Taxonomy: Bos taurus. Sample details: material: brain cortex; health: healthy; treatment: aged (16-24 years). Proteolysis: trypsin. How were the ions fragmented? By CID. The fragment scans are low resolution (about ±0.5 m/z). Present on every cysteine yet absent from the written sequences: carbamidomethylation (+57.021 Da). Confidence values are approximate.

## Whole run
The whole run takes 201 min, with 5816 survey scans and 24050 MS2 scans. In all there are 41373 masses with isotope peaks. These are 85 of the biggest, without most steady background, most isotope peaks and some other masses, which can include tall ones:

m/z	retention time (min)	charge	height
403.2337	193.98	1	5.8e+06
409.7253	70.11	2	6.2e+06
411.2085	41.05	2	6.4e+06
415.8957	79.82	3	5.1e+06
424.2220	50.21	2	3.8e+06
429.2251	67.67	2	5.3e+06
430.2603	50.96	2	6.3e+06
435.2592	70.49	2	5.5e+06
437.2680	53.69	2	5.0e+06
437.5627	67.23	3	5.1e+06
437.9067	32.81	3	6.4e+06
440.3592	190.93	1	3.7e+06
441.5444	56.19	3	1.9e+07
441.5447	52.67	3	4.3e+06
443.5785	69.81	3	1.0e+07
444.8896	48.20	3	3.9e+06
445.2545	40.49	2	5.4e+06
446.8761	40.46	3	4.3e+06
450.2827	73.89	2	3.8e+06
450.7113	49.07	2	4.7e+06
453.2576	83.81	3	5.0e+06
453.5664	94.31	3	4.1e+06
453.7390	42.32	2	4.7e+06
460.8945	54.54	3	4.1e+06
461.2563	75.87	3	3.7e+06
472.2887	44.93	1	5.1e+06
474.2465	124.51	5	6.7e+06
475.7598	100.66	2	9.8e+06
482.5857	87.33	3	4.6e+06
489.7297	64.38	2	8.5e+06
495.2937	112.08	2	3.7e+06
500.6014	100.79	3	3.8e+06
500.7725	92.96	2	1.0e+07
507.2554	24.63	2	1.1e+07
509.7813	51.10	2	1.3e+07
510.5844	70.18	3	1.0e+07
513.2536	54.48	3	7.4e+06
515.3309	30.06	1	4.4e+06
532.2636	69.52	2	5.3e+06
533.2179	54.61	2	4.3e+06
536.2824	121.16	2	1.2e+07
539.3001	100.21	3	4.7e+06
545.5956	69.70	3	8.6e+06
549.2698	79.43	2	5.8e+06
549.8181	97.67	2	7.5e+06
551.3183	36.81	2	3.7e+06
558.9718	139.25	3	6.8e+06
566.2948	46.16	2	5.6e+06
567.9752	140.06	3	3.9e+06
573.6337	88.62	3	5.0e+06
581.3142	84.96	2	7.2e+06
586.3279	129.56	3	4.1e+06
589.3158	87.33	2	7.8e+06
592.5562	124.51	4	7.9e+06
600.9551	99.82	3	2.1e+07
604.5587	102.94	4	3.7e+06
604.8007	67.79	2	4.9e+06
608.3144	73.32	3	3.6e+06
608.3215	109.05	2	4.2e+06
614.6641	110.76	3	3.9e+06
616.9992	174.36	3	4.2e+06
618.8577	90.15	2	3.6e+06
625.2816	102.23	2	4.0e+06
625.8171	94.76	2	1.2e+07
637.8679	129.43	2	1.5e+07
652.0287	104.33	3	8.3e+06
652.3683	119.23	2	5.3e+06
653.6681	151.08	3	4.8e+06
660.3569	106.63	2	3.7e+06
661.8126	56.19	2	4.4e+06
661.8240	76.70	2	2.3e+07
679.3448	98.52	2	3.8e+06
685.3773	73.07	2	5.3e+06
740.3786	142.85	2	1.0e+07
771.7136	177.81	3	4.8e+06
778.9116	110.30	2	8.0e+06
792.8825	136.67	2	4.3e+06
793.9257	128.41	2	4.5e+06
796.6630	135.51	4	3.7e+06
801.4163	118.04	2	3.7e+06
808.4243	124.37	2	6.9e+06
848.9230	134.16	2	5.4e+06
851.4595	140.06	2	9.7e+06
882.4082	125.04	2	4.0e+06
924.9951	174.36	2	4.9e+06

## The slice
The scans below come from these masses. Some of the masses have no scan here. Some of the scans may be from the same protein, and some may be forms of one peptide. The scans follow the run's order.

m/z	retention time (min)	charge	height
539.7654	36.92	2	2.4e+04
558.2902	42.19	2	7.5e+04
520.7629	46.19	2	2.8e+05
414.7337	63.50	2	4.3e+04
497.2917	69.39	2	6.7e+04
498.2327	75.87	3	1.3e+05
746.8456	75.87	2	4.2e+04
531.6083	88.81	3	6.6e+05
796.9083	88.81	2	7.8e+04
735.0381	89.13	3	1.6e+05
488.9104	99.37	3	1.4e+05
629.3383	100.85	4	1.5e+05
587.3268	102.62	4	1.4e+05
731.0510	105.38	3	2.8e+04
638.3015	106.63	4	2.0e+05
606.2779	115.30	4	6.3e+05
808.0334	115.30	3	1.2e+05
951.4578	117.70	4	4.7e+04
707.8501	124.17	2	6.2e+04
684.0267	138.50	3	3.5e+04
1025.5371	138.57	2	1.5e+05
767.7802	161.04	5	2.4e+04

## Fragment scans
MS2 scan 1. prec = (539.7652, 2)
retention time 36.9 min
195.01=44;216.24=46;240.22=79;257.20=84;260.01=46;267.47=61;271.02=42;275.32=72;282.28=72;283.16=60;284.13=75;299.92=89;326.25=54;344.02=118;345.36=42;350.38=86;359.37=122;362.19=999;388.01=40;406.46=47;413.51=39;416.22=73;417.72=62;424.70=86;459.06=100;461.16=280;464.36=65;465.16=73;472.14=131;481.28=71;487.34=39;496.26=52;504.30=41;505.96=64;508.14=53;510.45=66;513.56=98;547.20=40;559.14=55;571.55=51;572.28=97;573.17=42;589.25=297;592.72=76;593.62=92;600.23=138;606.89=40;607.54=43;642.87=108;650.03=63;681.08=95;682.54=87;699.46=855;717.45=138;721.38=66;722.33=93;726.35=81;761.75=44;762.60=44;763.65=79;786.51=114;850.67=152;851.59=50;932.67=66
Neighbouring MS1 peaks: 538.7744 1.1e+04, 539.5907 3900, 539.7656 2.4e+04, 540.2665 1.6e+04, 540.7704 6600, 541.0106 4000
Ion assignments: y2+ +QK (275.32) | y4+ +VS (461.16) | y5+ +Q (589.25) | y6++ +Q (359.37) | y7++ +M (424.70) | y2-H2O+ (257.20) | y5-NH3+ (572.28) | y6-H2O++ (350.38) | b3-H2O+ (344.02) | b4-H2O+ (472.14) | b5-H2O+ (600.23) | b7-H2O+ (786.51) | y3+ or b3+ (362.19) | b6-H2O+ or y6-H2O+ (699.46) | y6+ or b6+ (717.45) | y5-NH3+ iso1 (573.17)
Interpretation: ETMQQVSQK
Assignment confidence: 99%
Other candidates: none

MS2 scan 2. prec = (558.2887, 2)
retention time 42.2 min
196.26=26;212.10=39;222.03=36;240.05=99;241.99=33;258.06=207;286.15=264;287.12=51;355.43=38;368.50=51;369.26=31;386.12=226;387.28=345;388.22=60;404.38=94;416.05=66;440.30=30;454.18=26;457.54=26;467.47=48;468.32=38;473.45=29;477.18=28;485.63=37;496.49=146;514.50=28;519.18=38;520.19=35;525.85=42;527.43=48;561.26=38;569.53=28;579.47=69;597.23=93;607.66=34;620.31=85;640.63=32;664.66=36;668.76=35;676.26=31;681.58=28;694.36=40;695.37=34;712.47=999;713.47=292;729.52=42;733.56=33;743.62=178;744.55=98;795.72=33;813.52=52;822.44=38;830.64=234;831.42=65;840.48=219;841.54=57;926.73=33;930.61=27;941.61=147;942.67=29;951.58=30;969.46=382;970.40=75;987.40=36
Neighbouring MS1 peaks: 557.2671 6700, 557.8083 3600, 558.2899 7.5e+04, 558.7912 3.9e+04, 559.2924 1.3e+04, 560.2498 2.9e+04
Ion assignments: y3+ +QEK (404.38) | y4+ +D (519.18) | y5+ +T (620.31) | y6+ +L (733.56) | y7+ +P (830.64) | b2+ +[Acetyl]-SR (286.15) | b4+ +PL (496.49) | b5+ +T (597.23) | b6+ +D (712.47) | b7+ +Q (840.48) | b8+ +E (969.46) | y3-H2O+ (386.12) | y3-NH3+ (387.28) | y7-NH3+ (813.52) | b5-H2O+ (579.47) | b6-H2O+ (694.36) | b7-H2O+ (822.44) | b8-H2O+ (951.58) | a8+ (941.61) | a2+ or y2-H2O+ (258.06) | y3-NH3+ iso1 (388.22) | b6+ iso1 (713.47) | b7+ iso1 (841.54) | b8+ iso1 (970.40)
Interpretation: [Acetyl]-SRPLTDQEK
Assignment confidence: 99%
Other candidates: none

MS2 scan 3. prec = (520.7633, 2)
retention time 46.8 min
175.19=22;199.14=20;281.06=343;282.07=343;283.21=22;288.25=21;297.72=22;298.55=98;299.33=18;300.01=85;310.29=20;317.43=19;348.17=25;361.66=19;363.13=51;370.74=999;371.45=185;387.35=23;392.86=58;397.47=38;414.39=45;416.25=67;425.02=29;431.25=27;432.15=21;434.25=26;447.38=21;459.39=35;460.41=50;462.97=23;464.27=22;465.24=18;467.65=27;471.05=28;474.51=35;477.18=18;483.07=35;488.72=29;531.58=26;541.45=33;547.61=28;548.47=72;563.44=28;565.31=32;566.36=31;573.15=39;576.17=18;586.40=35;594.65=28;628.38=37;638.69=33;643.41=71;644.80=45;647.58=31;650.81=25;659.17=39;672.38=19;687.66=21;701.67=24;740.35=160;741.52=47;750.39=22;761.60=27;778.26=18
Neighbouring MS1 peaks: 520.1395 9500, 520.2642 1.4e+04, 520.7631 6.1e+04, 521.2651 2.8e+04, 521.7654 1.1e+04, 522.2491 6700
Ion assignments: y1+ +R (175.19) | y3+ +QQ (431.25) | y5+ +PD (643.41) | y6+ +P (740.35) | y6++ (370.74) | b3+ +EGI (300.01) | b3-H2O+ (282.07) | y6+ iso1 (741.52)
Interpretation: EGIPPDQQR as its M+1 isotope
Assignment confidence: 30%
Other candidates: anything else [70%]

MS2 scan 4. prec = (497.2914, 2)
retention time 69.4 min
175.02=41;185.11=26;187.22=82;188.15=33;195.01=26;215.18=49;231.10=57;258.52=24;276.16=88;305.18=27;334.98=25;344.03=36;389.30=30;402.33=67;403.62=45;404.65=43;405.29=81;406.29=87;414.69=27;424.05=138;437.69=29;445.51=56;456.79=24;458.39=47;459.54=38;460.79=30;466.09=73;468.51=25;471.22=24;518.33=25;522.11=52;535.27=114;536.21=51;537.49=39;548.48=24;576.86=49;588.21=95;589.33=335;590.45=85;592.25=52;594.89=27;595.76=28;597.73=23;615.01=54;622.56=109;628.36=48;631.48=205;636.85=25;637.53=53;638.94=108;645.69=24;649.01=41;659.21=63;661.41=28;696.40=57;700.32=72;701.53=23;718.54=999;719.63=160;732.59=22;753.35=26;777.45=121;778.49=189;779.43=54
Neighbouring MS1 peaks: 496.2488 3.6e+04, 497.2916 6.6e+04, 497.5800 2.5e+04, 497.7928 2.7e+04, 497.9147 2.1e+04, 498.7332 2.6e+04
Ion assignments: y4+ (518.33) | y5+ +L (631.48) | y6+ +S (718.54) | y7++ +K (424.05) | b5+ (590.45) | b4-H2O+ (458.39) | y2+ or b2+ (276.16) | y6+ iso1 (719.63)
Interpretation: FKSLNKEK
Assignment confidence: 95%
Other candidates: none

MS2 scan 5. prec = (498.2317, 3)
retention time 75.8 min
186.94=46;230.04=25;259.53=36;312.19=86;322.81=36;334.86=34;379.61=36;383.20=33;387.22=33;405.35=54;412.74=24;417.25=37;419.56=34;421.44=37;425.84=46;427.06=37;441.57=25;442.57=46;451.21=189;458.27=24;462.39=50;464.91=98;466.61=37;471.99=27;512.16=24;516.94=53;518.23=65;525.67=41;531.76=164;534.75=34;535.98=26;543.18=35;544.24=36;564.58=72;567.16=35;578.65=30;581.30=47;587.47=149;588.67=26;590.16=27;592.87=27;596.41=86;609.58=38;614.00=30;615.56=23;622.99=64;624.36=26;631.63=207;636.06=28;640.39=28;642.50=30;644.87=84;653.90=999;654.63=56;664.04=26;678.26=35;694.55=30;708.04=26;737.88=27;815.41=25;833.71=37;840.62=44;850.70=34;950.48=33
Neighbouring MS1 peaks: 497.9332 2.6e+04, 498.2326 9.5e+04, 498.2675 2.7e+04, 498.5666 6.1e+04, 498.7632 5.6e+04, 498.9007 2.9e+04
Ion assignments: y4+ (518.23) | y6++ +EW (417.25) | y8++ +TK (531.76) | y9++ +E (596.41) | y10++ +D (653.90) | b2+ +DA (186.94) | y9-H2O++ (587.47) | y10-H2O++ (644.87)
Interpretation: DADETKEWIEEK
Assignment confidence: 99%
Other candidates: none

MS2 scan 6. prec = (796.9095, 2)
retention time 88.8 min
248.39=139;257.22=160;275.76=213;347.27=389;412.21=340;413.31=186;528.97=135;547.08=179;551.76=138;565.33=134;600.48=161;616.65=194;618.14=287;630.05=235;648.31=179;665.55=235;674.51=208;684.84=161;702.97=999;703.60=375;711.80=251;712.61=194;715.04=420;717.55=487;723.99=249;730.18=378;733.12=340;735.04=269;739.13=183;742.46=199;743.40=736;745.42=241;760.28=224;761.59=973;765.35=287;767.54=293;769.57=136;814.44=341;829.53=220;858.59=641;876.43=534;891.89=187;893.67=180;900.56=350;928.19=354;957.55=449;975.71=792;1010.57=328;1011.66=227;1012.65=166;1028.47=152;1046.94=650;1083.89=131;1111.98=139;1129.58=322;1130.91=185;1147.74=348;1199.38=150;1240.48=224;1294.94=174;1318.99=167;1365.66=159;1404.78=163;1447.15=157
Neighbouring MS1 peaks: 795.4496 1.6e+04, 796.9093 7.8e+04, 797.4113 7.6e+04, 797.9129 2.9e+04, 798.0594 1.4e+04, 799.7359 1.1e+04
Ion assignments: y3+ +HKK (412.21) | y5+ +FD (674.51) | y6+ +S (761.59) | y7+ +D (876.43) | y8+ +V (975.71) | y9+ +A (1046.94) | y10+ +T (1147.74) | y11+ +F (1294.94) | y11++ (648.31) | y12+ +A (1365.66) | b8+ (717.55) | b13+ (1318.99) | y2-H2O+ (257.22) | y13-H2O+ (1404.78) | b7-H2O+ (600.48)
Interpretation: AVGAFTAVDSFDHKK
Assignment confidence: 99%
Other candidates: none

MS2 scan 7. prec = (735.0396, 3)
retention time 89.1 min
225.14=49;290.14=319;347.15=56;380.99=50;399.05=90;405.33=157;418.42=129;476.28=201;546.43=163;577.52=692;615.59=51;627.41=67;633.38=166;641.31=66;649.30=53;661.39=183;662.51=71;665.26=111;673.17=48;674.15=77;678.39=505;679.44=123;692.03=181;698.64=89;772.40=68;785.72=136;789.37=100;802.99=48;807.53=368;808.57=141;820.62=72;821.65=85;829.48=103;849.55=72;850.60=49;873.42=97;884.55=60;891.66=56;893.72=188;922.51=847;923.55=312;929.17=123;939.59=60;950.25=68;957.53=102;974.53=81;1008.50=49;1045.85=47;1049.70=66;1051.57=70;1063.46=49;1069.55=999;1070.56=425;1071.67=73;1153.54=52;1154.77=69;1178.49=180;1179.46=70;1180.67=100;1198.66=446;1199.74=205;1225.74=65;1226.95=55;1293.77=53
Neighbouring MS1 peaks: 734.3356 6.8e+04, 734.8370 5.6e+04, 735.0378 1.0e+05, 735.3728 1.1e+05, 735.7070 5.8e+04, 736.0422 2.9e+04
Ion assignments: y2+ +DR (290.14) | y3+ +G (347.15) | y4+ +A (418.42) | y5+ +Q (546.43) | y6+ +S (633.38) | y8+ +ST (821.65) | y10+ +VE (1049.70) | b7+ (641.31) | b13+ (1154.77) | b14++ +V (627.41) | b15++ +E (692.03) | b19++ (893.72) | b21++ +AG (957.53) | b18-H2O++ (820.62) | b19-H2O++ (884.55) | b18++ or y17-H2O++ (829.48) | b20++ or y20-H2O++ (929.17)
Interpretation: KAEGAALTNAAGVVESTSQAGDR
Assignment confidence: 90%
Other candidates: none

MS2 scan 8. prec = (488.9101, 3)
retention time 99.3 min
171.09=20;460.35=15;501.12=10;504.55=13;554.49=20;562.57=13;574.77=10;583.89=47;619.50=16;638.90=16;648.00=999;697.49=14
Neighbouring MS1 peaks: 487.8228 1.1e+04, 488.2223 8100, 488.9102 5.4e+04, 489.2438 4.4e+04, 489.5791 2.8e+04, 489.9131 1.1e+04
Ion assignments: y10++ (583.89) | y12++ +GA (648.00) | b2+ +AV (171.09)
Interpretation: AVGAFTAVDSFDHK
Assignment confidence: 90%
Other candidates: none

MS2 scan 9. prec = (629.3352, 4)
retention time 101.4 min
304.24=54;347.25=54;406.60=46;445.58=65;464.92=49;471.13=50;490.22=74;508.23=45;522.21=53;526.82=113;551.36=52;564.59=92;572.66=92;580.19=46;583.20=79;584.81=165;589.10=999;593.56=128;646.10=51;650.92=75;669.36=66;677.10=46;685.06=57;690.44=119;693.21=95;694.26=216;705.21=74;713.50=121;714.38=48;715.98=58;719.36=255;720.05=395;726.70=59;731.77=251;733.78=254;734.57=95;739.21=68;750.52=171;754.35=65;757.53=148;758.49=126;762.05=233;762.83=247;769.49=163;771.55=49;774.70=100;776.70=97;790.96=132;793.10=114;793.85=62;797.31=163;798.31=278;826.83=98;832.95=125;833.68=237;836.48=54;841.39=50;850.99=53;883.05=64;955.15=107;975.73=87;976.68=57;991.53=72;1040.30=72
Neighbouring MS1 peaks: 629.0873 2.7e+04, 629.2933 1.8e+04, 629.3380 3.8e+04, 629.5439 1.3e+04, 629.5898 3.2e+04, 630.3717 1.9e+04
Ion assignments: y13++ (762.05) | y14++ +A (797.31) | y15++ +A (832.95) | y16+++ +V (589.10) | y18++ +AD (975.73) | y19++ +E (1040.30) | y20+++ +L (731.77) | y22+++ +AL (793.10) | b7+ (750.52) | b10+ +VAA (991.53) | b3-H2O+ (304.24)
Interpretation: HALLEADVAAHQDRIDGITIQAR as its M+1 isotope
Assignment confidence: 60%
Other candidates: HALLEADVAAHQDRIDGITIQ[Deamidated]AR [15%]; HALLEADVAAHQ[Deamidated]DRIDGITIQAR [10%]; anything else [15%]

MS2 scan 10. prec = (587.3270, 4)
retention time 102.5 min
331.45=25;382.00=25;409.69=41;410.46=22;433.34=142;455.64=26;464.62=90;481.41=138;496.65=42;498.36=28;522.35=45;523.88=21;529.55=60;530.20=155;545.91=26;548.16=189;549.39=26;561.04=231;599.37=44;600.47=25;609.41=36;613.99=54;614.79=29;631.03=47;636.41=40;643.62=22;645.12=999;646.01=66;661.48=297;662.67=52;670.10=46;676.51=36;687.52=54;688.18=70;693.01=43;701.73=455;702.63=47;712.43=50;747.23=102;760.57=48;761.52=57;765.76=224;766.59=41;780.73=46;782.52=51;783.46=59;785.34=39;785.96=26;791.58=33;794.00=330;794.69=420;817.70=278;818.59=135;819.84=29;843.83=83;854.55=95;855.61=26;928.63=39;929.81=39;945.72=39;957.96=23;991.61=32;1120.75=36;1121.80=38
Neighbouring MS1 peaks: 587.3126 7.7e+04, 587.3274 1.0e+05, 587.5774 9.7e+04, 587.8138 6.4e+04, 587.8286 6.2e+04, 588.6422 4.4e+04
Ion assignments: y4+ (433.34) | y5+ +D (548.16) | y6+ +L (661.48) | y7+ +V (760.57) | y9+ +QG (945.72) | y12++ +PAI (613.99) | y14++ +HE (747.23) | y15++ +A (782.52) | b5+ (599.37) | b6+ +L (712.43) | b7+ +A (783.46) | b8+ +A (854.55) | b9+ +H (991.61) | b10+ +E (1120.75) | b10++ (561.04) | b11++ +P (609.41) | b12++ +A (645.12) | b13++ +I (701.73) | b14++ +Q (765.76) | b15++ +G (794.00) | b16++ +V (843.83) | y8+ or y16++ (817.70) | y6+ iso1 (662.67) | b8+ iso1 (855.61)
Interpretation: RLEAELAAHEPAIQGVLDTGKK
Assignment confidence: 99%
Other candidates: none

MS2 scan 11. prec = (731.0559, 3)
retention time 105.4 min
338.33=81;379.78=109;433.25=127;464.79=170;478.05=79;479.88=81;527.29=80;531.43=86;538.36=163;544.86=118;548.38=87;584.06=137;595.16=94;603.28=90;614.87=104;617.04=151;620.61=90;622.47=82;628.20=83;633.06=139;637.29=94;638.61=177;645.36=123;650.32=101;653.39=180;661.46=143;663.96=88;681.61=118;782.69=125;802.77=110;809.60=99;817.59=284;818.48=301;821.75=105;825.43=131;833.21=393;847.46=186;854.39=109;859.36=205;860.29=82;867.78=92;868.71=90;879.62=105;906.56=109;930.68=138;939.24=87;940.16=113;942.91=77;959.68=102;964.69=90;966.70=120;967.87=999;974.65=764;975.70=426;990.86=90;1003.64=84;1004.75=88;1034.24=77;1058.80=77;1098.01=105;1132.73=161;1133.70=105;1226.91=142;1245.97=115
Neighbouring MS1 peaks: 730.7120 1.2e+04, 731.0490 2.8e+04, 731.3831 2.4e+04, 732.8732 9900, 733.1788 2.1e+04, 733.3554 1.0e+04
Ion assignments: y4+ (433.25) | y5+ +D (548.38) | y6+ +L (661.46) | y8+ +GV (817.59) | y10+ +IQ (1058.80) | y12+ +PA (1226.91) | y15++ +AHE (782.69) | y18++ +ELA (939.24) | y19++ +A (974.65) | y19+++ (650.32) | b9+ (964.69) | b11+ +PA (1132.73) | b17++ (879.62) | b5-H2O+ (538.36) | b10++ or y5-NH3+ (531.43) | b11+ iso1 (1133.70)
Interpretation: LEAELAAHEPAIQGVLDTGKK as its M+1 isotope
Assignment confidence: 65%
Other candidates: LEAELAAHEPAIQ[Deamidated]GVLDTGKK [15%]; anything else [20%]

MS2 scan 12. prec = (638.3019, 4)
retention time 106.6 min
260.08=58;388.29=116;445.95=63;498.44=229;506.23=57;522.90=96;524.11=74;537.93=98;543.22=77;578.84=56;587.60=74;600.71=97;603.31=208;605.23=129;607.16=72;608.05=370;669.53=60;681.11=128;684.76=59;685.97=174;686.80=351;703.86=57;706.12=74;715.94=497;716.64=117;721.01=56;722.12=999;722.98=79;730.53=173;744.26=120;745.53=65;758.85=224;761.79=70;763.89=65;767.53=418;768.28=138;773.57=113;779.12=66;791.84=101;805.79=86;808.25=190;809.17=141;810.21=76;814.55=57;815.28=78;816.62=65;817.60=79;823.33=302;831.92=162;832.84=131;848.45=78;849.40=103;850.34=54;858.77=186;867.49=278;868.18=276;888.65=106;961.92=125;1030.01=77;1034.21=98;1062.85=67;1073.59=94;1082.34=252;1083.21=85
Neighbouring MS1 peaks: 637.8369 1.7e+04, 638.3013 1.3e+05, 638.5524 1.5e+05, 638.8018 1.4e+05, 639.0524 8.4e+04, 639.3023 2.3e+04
Ion assignments: y7+ (730.53) | y8+ +H (867.49) | y12++ (685.97) | y13++ +Y (767.53) | y14++ +E (831.92) | y20++ (1082.34) | y20+++ (722.12) | y23+++ +MGA (808.25) | b2+ +KM (260.08) | b4+ +GA (388.29) | b9+ (817.60) | b10+ +A (888.65) | b14++ (721.01) | b17+++ +DKH (608.05) | y8-H2O+ (849.40) | y20-H2O+++ (715.94) | y9++ or y5-H2O+ (498.44) | y17++ or b18++ (961.92) | y8-H2O+ iso1 (850.34)
Interpretation: KMGAPGSGMAEYLFDKHTLGHSES
Assignment confidence: 99%
Other candidates: none

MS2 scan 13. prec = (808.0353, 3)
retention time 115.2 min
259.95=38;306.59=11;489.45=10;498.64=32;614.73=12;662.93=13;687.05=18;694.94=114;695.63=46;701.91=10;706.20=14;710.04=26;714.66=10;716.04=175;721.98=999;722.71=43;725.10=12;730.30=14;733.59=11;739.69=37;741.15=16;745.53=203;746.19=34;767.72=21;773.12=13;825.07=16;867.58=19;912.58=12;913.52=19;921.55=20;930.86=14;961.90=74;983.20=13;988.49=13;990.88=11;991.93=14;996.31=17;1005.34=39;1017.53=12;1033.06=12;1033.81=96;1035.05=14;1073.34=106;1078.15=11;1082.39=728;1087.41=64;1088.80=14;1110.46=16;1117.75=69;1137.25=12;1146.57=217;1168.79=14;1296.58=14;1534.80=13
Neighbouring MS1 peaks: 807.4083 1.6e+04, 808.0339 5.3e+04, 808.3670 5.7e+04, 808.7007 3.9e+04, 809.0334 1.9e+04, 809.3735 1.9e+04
Relative to scan 12, the neutral mass is about 128.09 Da lighter. Shared peaks include scan 12's y13++, y20++ and y20+++. Shifted by that mass: scan 12's b4+ to 259.95 (b3+ here).
Ion assignments: y9++ (498.64) | y13++ (767.72) | y17++ (961.90) | y18++ +S (1005.34) | y19++ +G (1033.81) | y20++ +P (1082.39) | y20+++ (721.98) | y21++ +A (1117.75) | y21+++ (745.53) | b3+ +MGA (259.95) | y20-H2O+++ or y20-NH3+++ (716.04) | y20-H2O++ or y20-NH3++ (1073.34)
Interpretation: MGAPGSGMAEYLFDKHTLGHSES
Assignment confidence: 90%
Other candidates: none

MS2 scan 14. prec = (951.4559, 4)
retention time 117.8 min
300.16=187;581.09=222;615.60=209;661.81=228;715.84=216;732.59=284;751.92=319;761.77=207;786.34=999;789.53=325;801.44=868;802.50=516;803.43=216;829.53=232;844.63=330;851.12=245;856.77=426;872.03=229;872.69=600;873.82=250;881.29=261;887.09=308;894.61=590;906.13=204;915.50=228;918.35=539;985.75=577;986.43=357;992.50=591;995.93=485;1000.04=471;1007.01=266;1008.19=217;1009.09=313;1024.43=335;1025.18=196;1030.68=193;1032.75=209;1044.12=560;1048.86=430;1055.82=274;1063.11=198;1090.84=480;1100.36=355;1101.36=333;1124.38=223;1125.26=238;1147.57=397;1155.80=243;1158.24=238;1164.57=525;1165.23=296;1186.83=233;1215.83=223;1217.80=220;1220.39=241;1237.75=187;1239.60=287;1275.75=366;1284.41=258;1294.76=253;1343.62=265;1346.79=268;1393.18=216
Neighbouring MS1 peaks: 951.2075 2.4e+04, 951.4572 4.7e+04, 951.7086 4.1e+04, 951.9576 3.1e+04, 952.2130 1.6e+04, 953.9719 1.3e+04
Ion assignments: y5+ (615.60) | y7+ +SV (801.44) | y8+ +A (872.69) | y9+ +L (985.75) | y11+ +HD (1237.75) | y12+ +G (1294.76) | y19++ (1044.12) | y24+++ (906.13) | y27+++ +EWI (1048.86) | y29+++ +TK (1125.26) | b7+ (789.53) | b10+ +WIE (1217.80) | b11+ +E (1346.79) | b27+++ (1030.68) | y22-H2O++ (1220.39) | y16++ or b15++ (894.61) | y7+ iso1 (802.50) | y8+ iso1 (873.82)
Interpretation: DADETKEWIEEKNQALN[Deamidated]TDNYGHDLASVQALQR
Assignment confidence: 40%
Other candidates: DADETKEWIEEKNQALNTDNYGHDLASVQALQR as its M+1 isotope [35%]; DADETKEWIEEKN[Deamidated]QALNTDNYGHDLASVQALQR [5%]; DADETKEWIEEKNQALNTDN[Deamidated]YGHDLASVQALQR [5%]

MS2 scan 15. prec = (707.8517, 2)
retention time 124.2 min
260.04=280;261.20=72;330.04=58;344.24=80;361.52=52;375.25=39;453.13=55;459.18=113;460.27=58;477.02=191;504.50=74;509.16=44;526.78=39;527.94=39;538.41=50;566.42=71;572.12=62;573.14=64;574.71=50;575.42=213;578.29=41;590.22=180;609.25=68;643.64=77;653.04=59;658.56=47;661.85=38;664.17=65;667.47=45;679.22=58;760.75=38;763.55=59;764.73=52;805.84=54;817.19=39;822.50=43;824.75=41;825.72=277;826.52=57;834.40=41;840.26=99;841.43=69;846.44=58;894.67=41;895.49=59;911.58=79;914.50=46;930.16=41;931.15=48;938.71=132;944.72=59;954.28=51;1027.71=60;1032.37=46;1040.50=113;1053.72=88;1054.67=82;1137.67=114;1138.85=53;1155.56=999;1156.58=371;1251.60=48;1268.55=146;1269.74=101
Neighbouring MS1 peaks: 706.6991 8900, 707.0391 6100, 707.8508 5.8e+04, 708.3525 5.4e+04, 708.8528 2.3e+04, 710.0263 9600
Ion assignments: y2+ +IK (260.04) | y3+ +D (375.25) | y4+ +E (504.50) | y5+ +A (575.42) | y7+ +LH (825.72) | y8+ +L (938.71) | y9+ +D (1053.72) | b4+ (477.02) | b5+ +L (590.22) | b7+ +LH (840.26) | b8+ +A (911.58) | b9+ +E (1040.50) | b10+ +D (1155.56) | b11+ +I (1268.55) | b3-H2O+ (344.24) | b4-H2O+ (459.18) | b7-H2O+ (822.50) | y10-NH3+ or b10-H2O+ (1137.67) | b7+ iso1 (841.43) | b10+ iso1 (1156.58) | b11+ iso1 (1269.74)
Interpretation: [Acetyl]-SMTDLLHAEDIK
Assignment confidence: 85%
Other candidates: anything else [15%]

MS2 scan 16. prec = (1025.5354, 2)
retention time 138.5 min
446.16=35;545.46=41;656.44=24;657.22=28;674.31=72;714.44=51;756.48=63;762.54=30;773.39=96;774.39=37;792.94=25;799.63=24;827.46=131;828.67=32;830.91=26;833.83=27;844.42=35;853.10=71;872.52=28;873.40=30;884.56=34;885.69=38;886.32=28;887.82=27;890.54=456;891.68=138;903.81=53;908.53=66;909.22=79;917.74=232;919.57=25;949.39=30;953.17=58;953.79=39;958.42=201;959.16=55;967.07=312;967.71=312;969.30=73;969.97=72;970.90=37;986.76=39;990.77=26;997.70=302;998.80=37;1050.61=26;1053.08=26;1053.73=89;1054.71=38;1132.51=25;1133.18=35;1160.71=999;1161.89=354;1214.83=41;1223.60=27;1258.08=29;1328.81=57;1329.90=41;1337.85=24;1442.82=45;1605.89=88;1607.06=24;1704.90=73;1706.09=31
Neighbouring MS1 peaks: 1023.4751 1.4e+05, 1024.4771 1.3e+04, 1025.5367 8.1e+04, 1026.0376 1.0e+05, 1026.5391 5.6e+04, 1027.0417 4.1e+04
Ion assignments: y8+ (890.54) | y9+ +Y (1053.73) | b7+ (714.44) | b8+ +L (827.46) | b9+ +G (884.56) | b10+ +L (997.70) | b11+ +Y (1160.71) | b13+ +PA (1328.81) | b14+ +N (1442.82) | b15+ +Y (1605.89) | b16+ +V (1704.90) | b17++ +E (917.74) | b18++ +V (967.07) | y8-H2O+ (872.52) | a8+ (799.63) | b18-H2O++ or b18-NH3++ (958.42) | y8+ iso1 (891.68) | b10+ iso1 (998.80) | y9+ iso1 (1054.71) | b11+ iso1 (1161.89) | b13+ iso1 (1329.90) | b15+ iso1 (1607.06) | b16+ iso1 (1706.09)
Interpretation: GRLDSGQLGLYPANYVEVV
Assignment confidence: 99%
Other candidates: none

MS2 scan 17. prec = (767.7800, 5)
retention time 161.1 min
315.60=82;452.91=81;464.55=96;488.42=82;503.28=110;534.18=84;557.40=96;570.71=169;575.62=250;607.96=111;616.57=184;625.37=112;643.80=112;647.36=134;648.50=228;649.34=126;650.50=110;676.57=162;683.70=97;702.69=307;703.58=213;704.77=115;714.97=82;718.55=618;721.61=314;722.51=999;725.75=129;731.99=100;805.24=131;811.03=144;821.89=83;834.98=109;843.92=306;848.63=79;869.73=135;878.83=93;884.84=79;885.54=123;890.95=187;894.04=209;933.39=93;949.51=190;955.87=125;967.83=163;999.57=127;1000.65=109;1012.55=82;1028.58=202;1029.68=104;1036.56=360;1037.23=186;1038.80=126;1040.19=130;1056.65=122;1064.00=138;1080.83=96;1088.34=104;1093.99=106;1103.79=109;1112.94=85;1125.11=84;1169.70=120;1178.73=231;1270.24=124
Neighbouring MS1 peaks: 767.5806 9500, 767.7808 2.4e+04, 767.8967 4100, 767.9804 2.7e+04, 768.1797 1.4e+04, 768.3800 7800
Ion assignments: y4+ (503.28) | y5+ +I (616.57) | y11++ (648.50) | y18++ (1040.19) | b13++ (821.89) | b17++ (1064.00) | b21++ (1270.24)
Interpretation: NDPHLCDFIETHYLNEQVEAIKELGDHITNLR as its M+1 isotope
Assignment confidence: 80%
Other candidates: anything else [20%]

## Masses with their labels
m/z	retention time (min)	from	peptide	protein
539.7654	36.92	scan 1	ETMQQVSQK	OXR1
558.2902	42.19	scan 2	[Acetyl]-SRPLTDQEK	PYGM
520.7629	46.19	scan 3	EGIPPDQQR as its M+1 isotope (only a guess)	UBA52 (or a close relative), if the peptide is right
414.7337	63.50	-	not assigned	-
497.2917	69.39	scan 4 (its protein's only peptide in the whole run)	FKSLNKEK	NCOA7 (rests on one peptide)
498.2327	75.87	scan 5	DADETKEWIEEK	SPTAN1
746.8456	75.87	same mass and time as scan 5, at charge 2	DADETKEWIEEK	SPTAN1
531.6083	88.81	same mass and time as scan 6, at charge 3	AVGAFTAVDSFDHKK	PVALB
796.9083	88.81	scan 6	AVGAFTAVDSFDHKK	PVALB
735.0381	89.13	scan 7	KAEGAALTNAAGVVESTSQAGDR	PACSIN1
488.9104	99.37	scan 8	AVGAFTAVDSFDHK	PVALB
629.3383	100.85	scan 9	HALLEADVAAHQDRIDGITIQAR as its M+1 isotope (modification uncertain)	SPTAN1
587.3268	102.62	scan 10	RLEAELAAHEPAIQGVLDTGKK	SPTAN1
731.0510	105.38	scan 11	LEAELAAHEPAIQGVLDTGKK as its M+1 isotope (uncertain)	SPTAN1, if the peptide is right
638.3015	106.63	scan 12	KMGAPGSGMAEYLFDKHTLGHSES	FTH1
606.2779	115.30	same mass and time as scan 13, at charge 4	MGAPGSGMAEYLFDKHTLGHSES	FTH1
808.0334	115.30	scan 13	MGAPGSGMAEYLFDKHTLGHSES	FTH1
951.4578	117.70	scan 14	DADETKEWIEEKNQALN[Deamidated]TDNYGHDLASVQALQR (modification uncertain)	SPTAN1
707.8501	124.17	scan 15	[Acetyl]-SMTDLLHAEDIK	PVALB
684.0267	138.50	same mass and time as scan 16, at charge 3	GRLDSGQLGLYPANYVEVV	PACSIN1
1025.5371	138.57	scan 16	GRLDSGQLGLYPANYVEVV	PACSIN1
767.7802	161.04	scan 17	NDPHLCDFIETHYLNEQVEAIKELGDHITNLR as its M+1 isotope (uncertain)	FTH1, if the peptide is right

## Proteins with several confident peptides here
- Scans 5, 9, 10 and 14: 4 peptides of Spectrin alpha chain, non-erythrocytic 1 (SPTAN1, E1BFB0). These scans cover residues 732-754, 1253-1285 and 1825-1846 of its 2489 residues. Scan 11 may belong here too.
- Scans 6, 8 and 15: 3 peptides of Parvalbumin alpha (PVALB, Q0VCG3). These scans cover residues 2-13 and 15-29 of its 110 residues.
- Scans 7 and 16: 2 peptides of Protein kinase C and casein kinase substrate in neurons protein 1 (PACSIN1, A7MBI0). These scans cover residues 322-344 and 426-444 of its 444 residues.
- Scans 12 and 13: 2 peptides of Ferritin heavy chain (FTH1, O46414). These scans cover residues 158-181 of its 181 residues. Scan 17 may belong here too.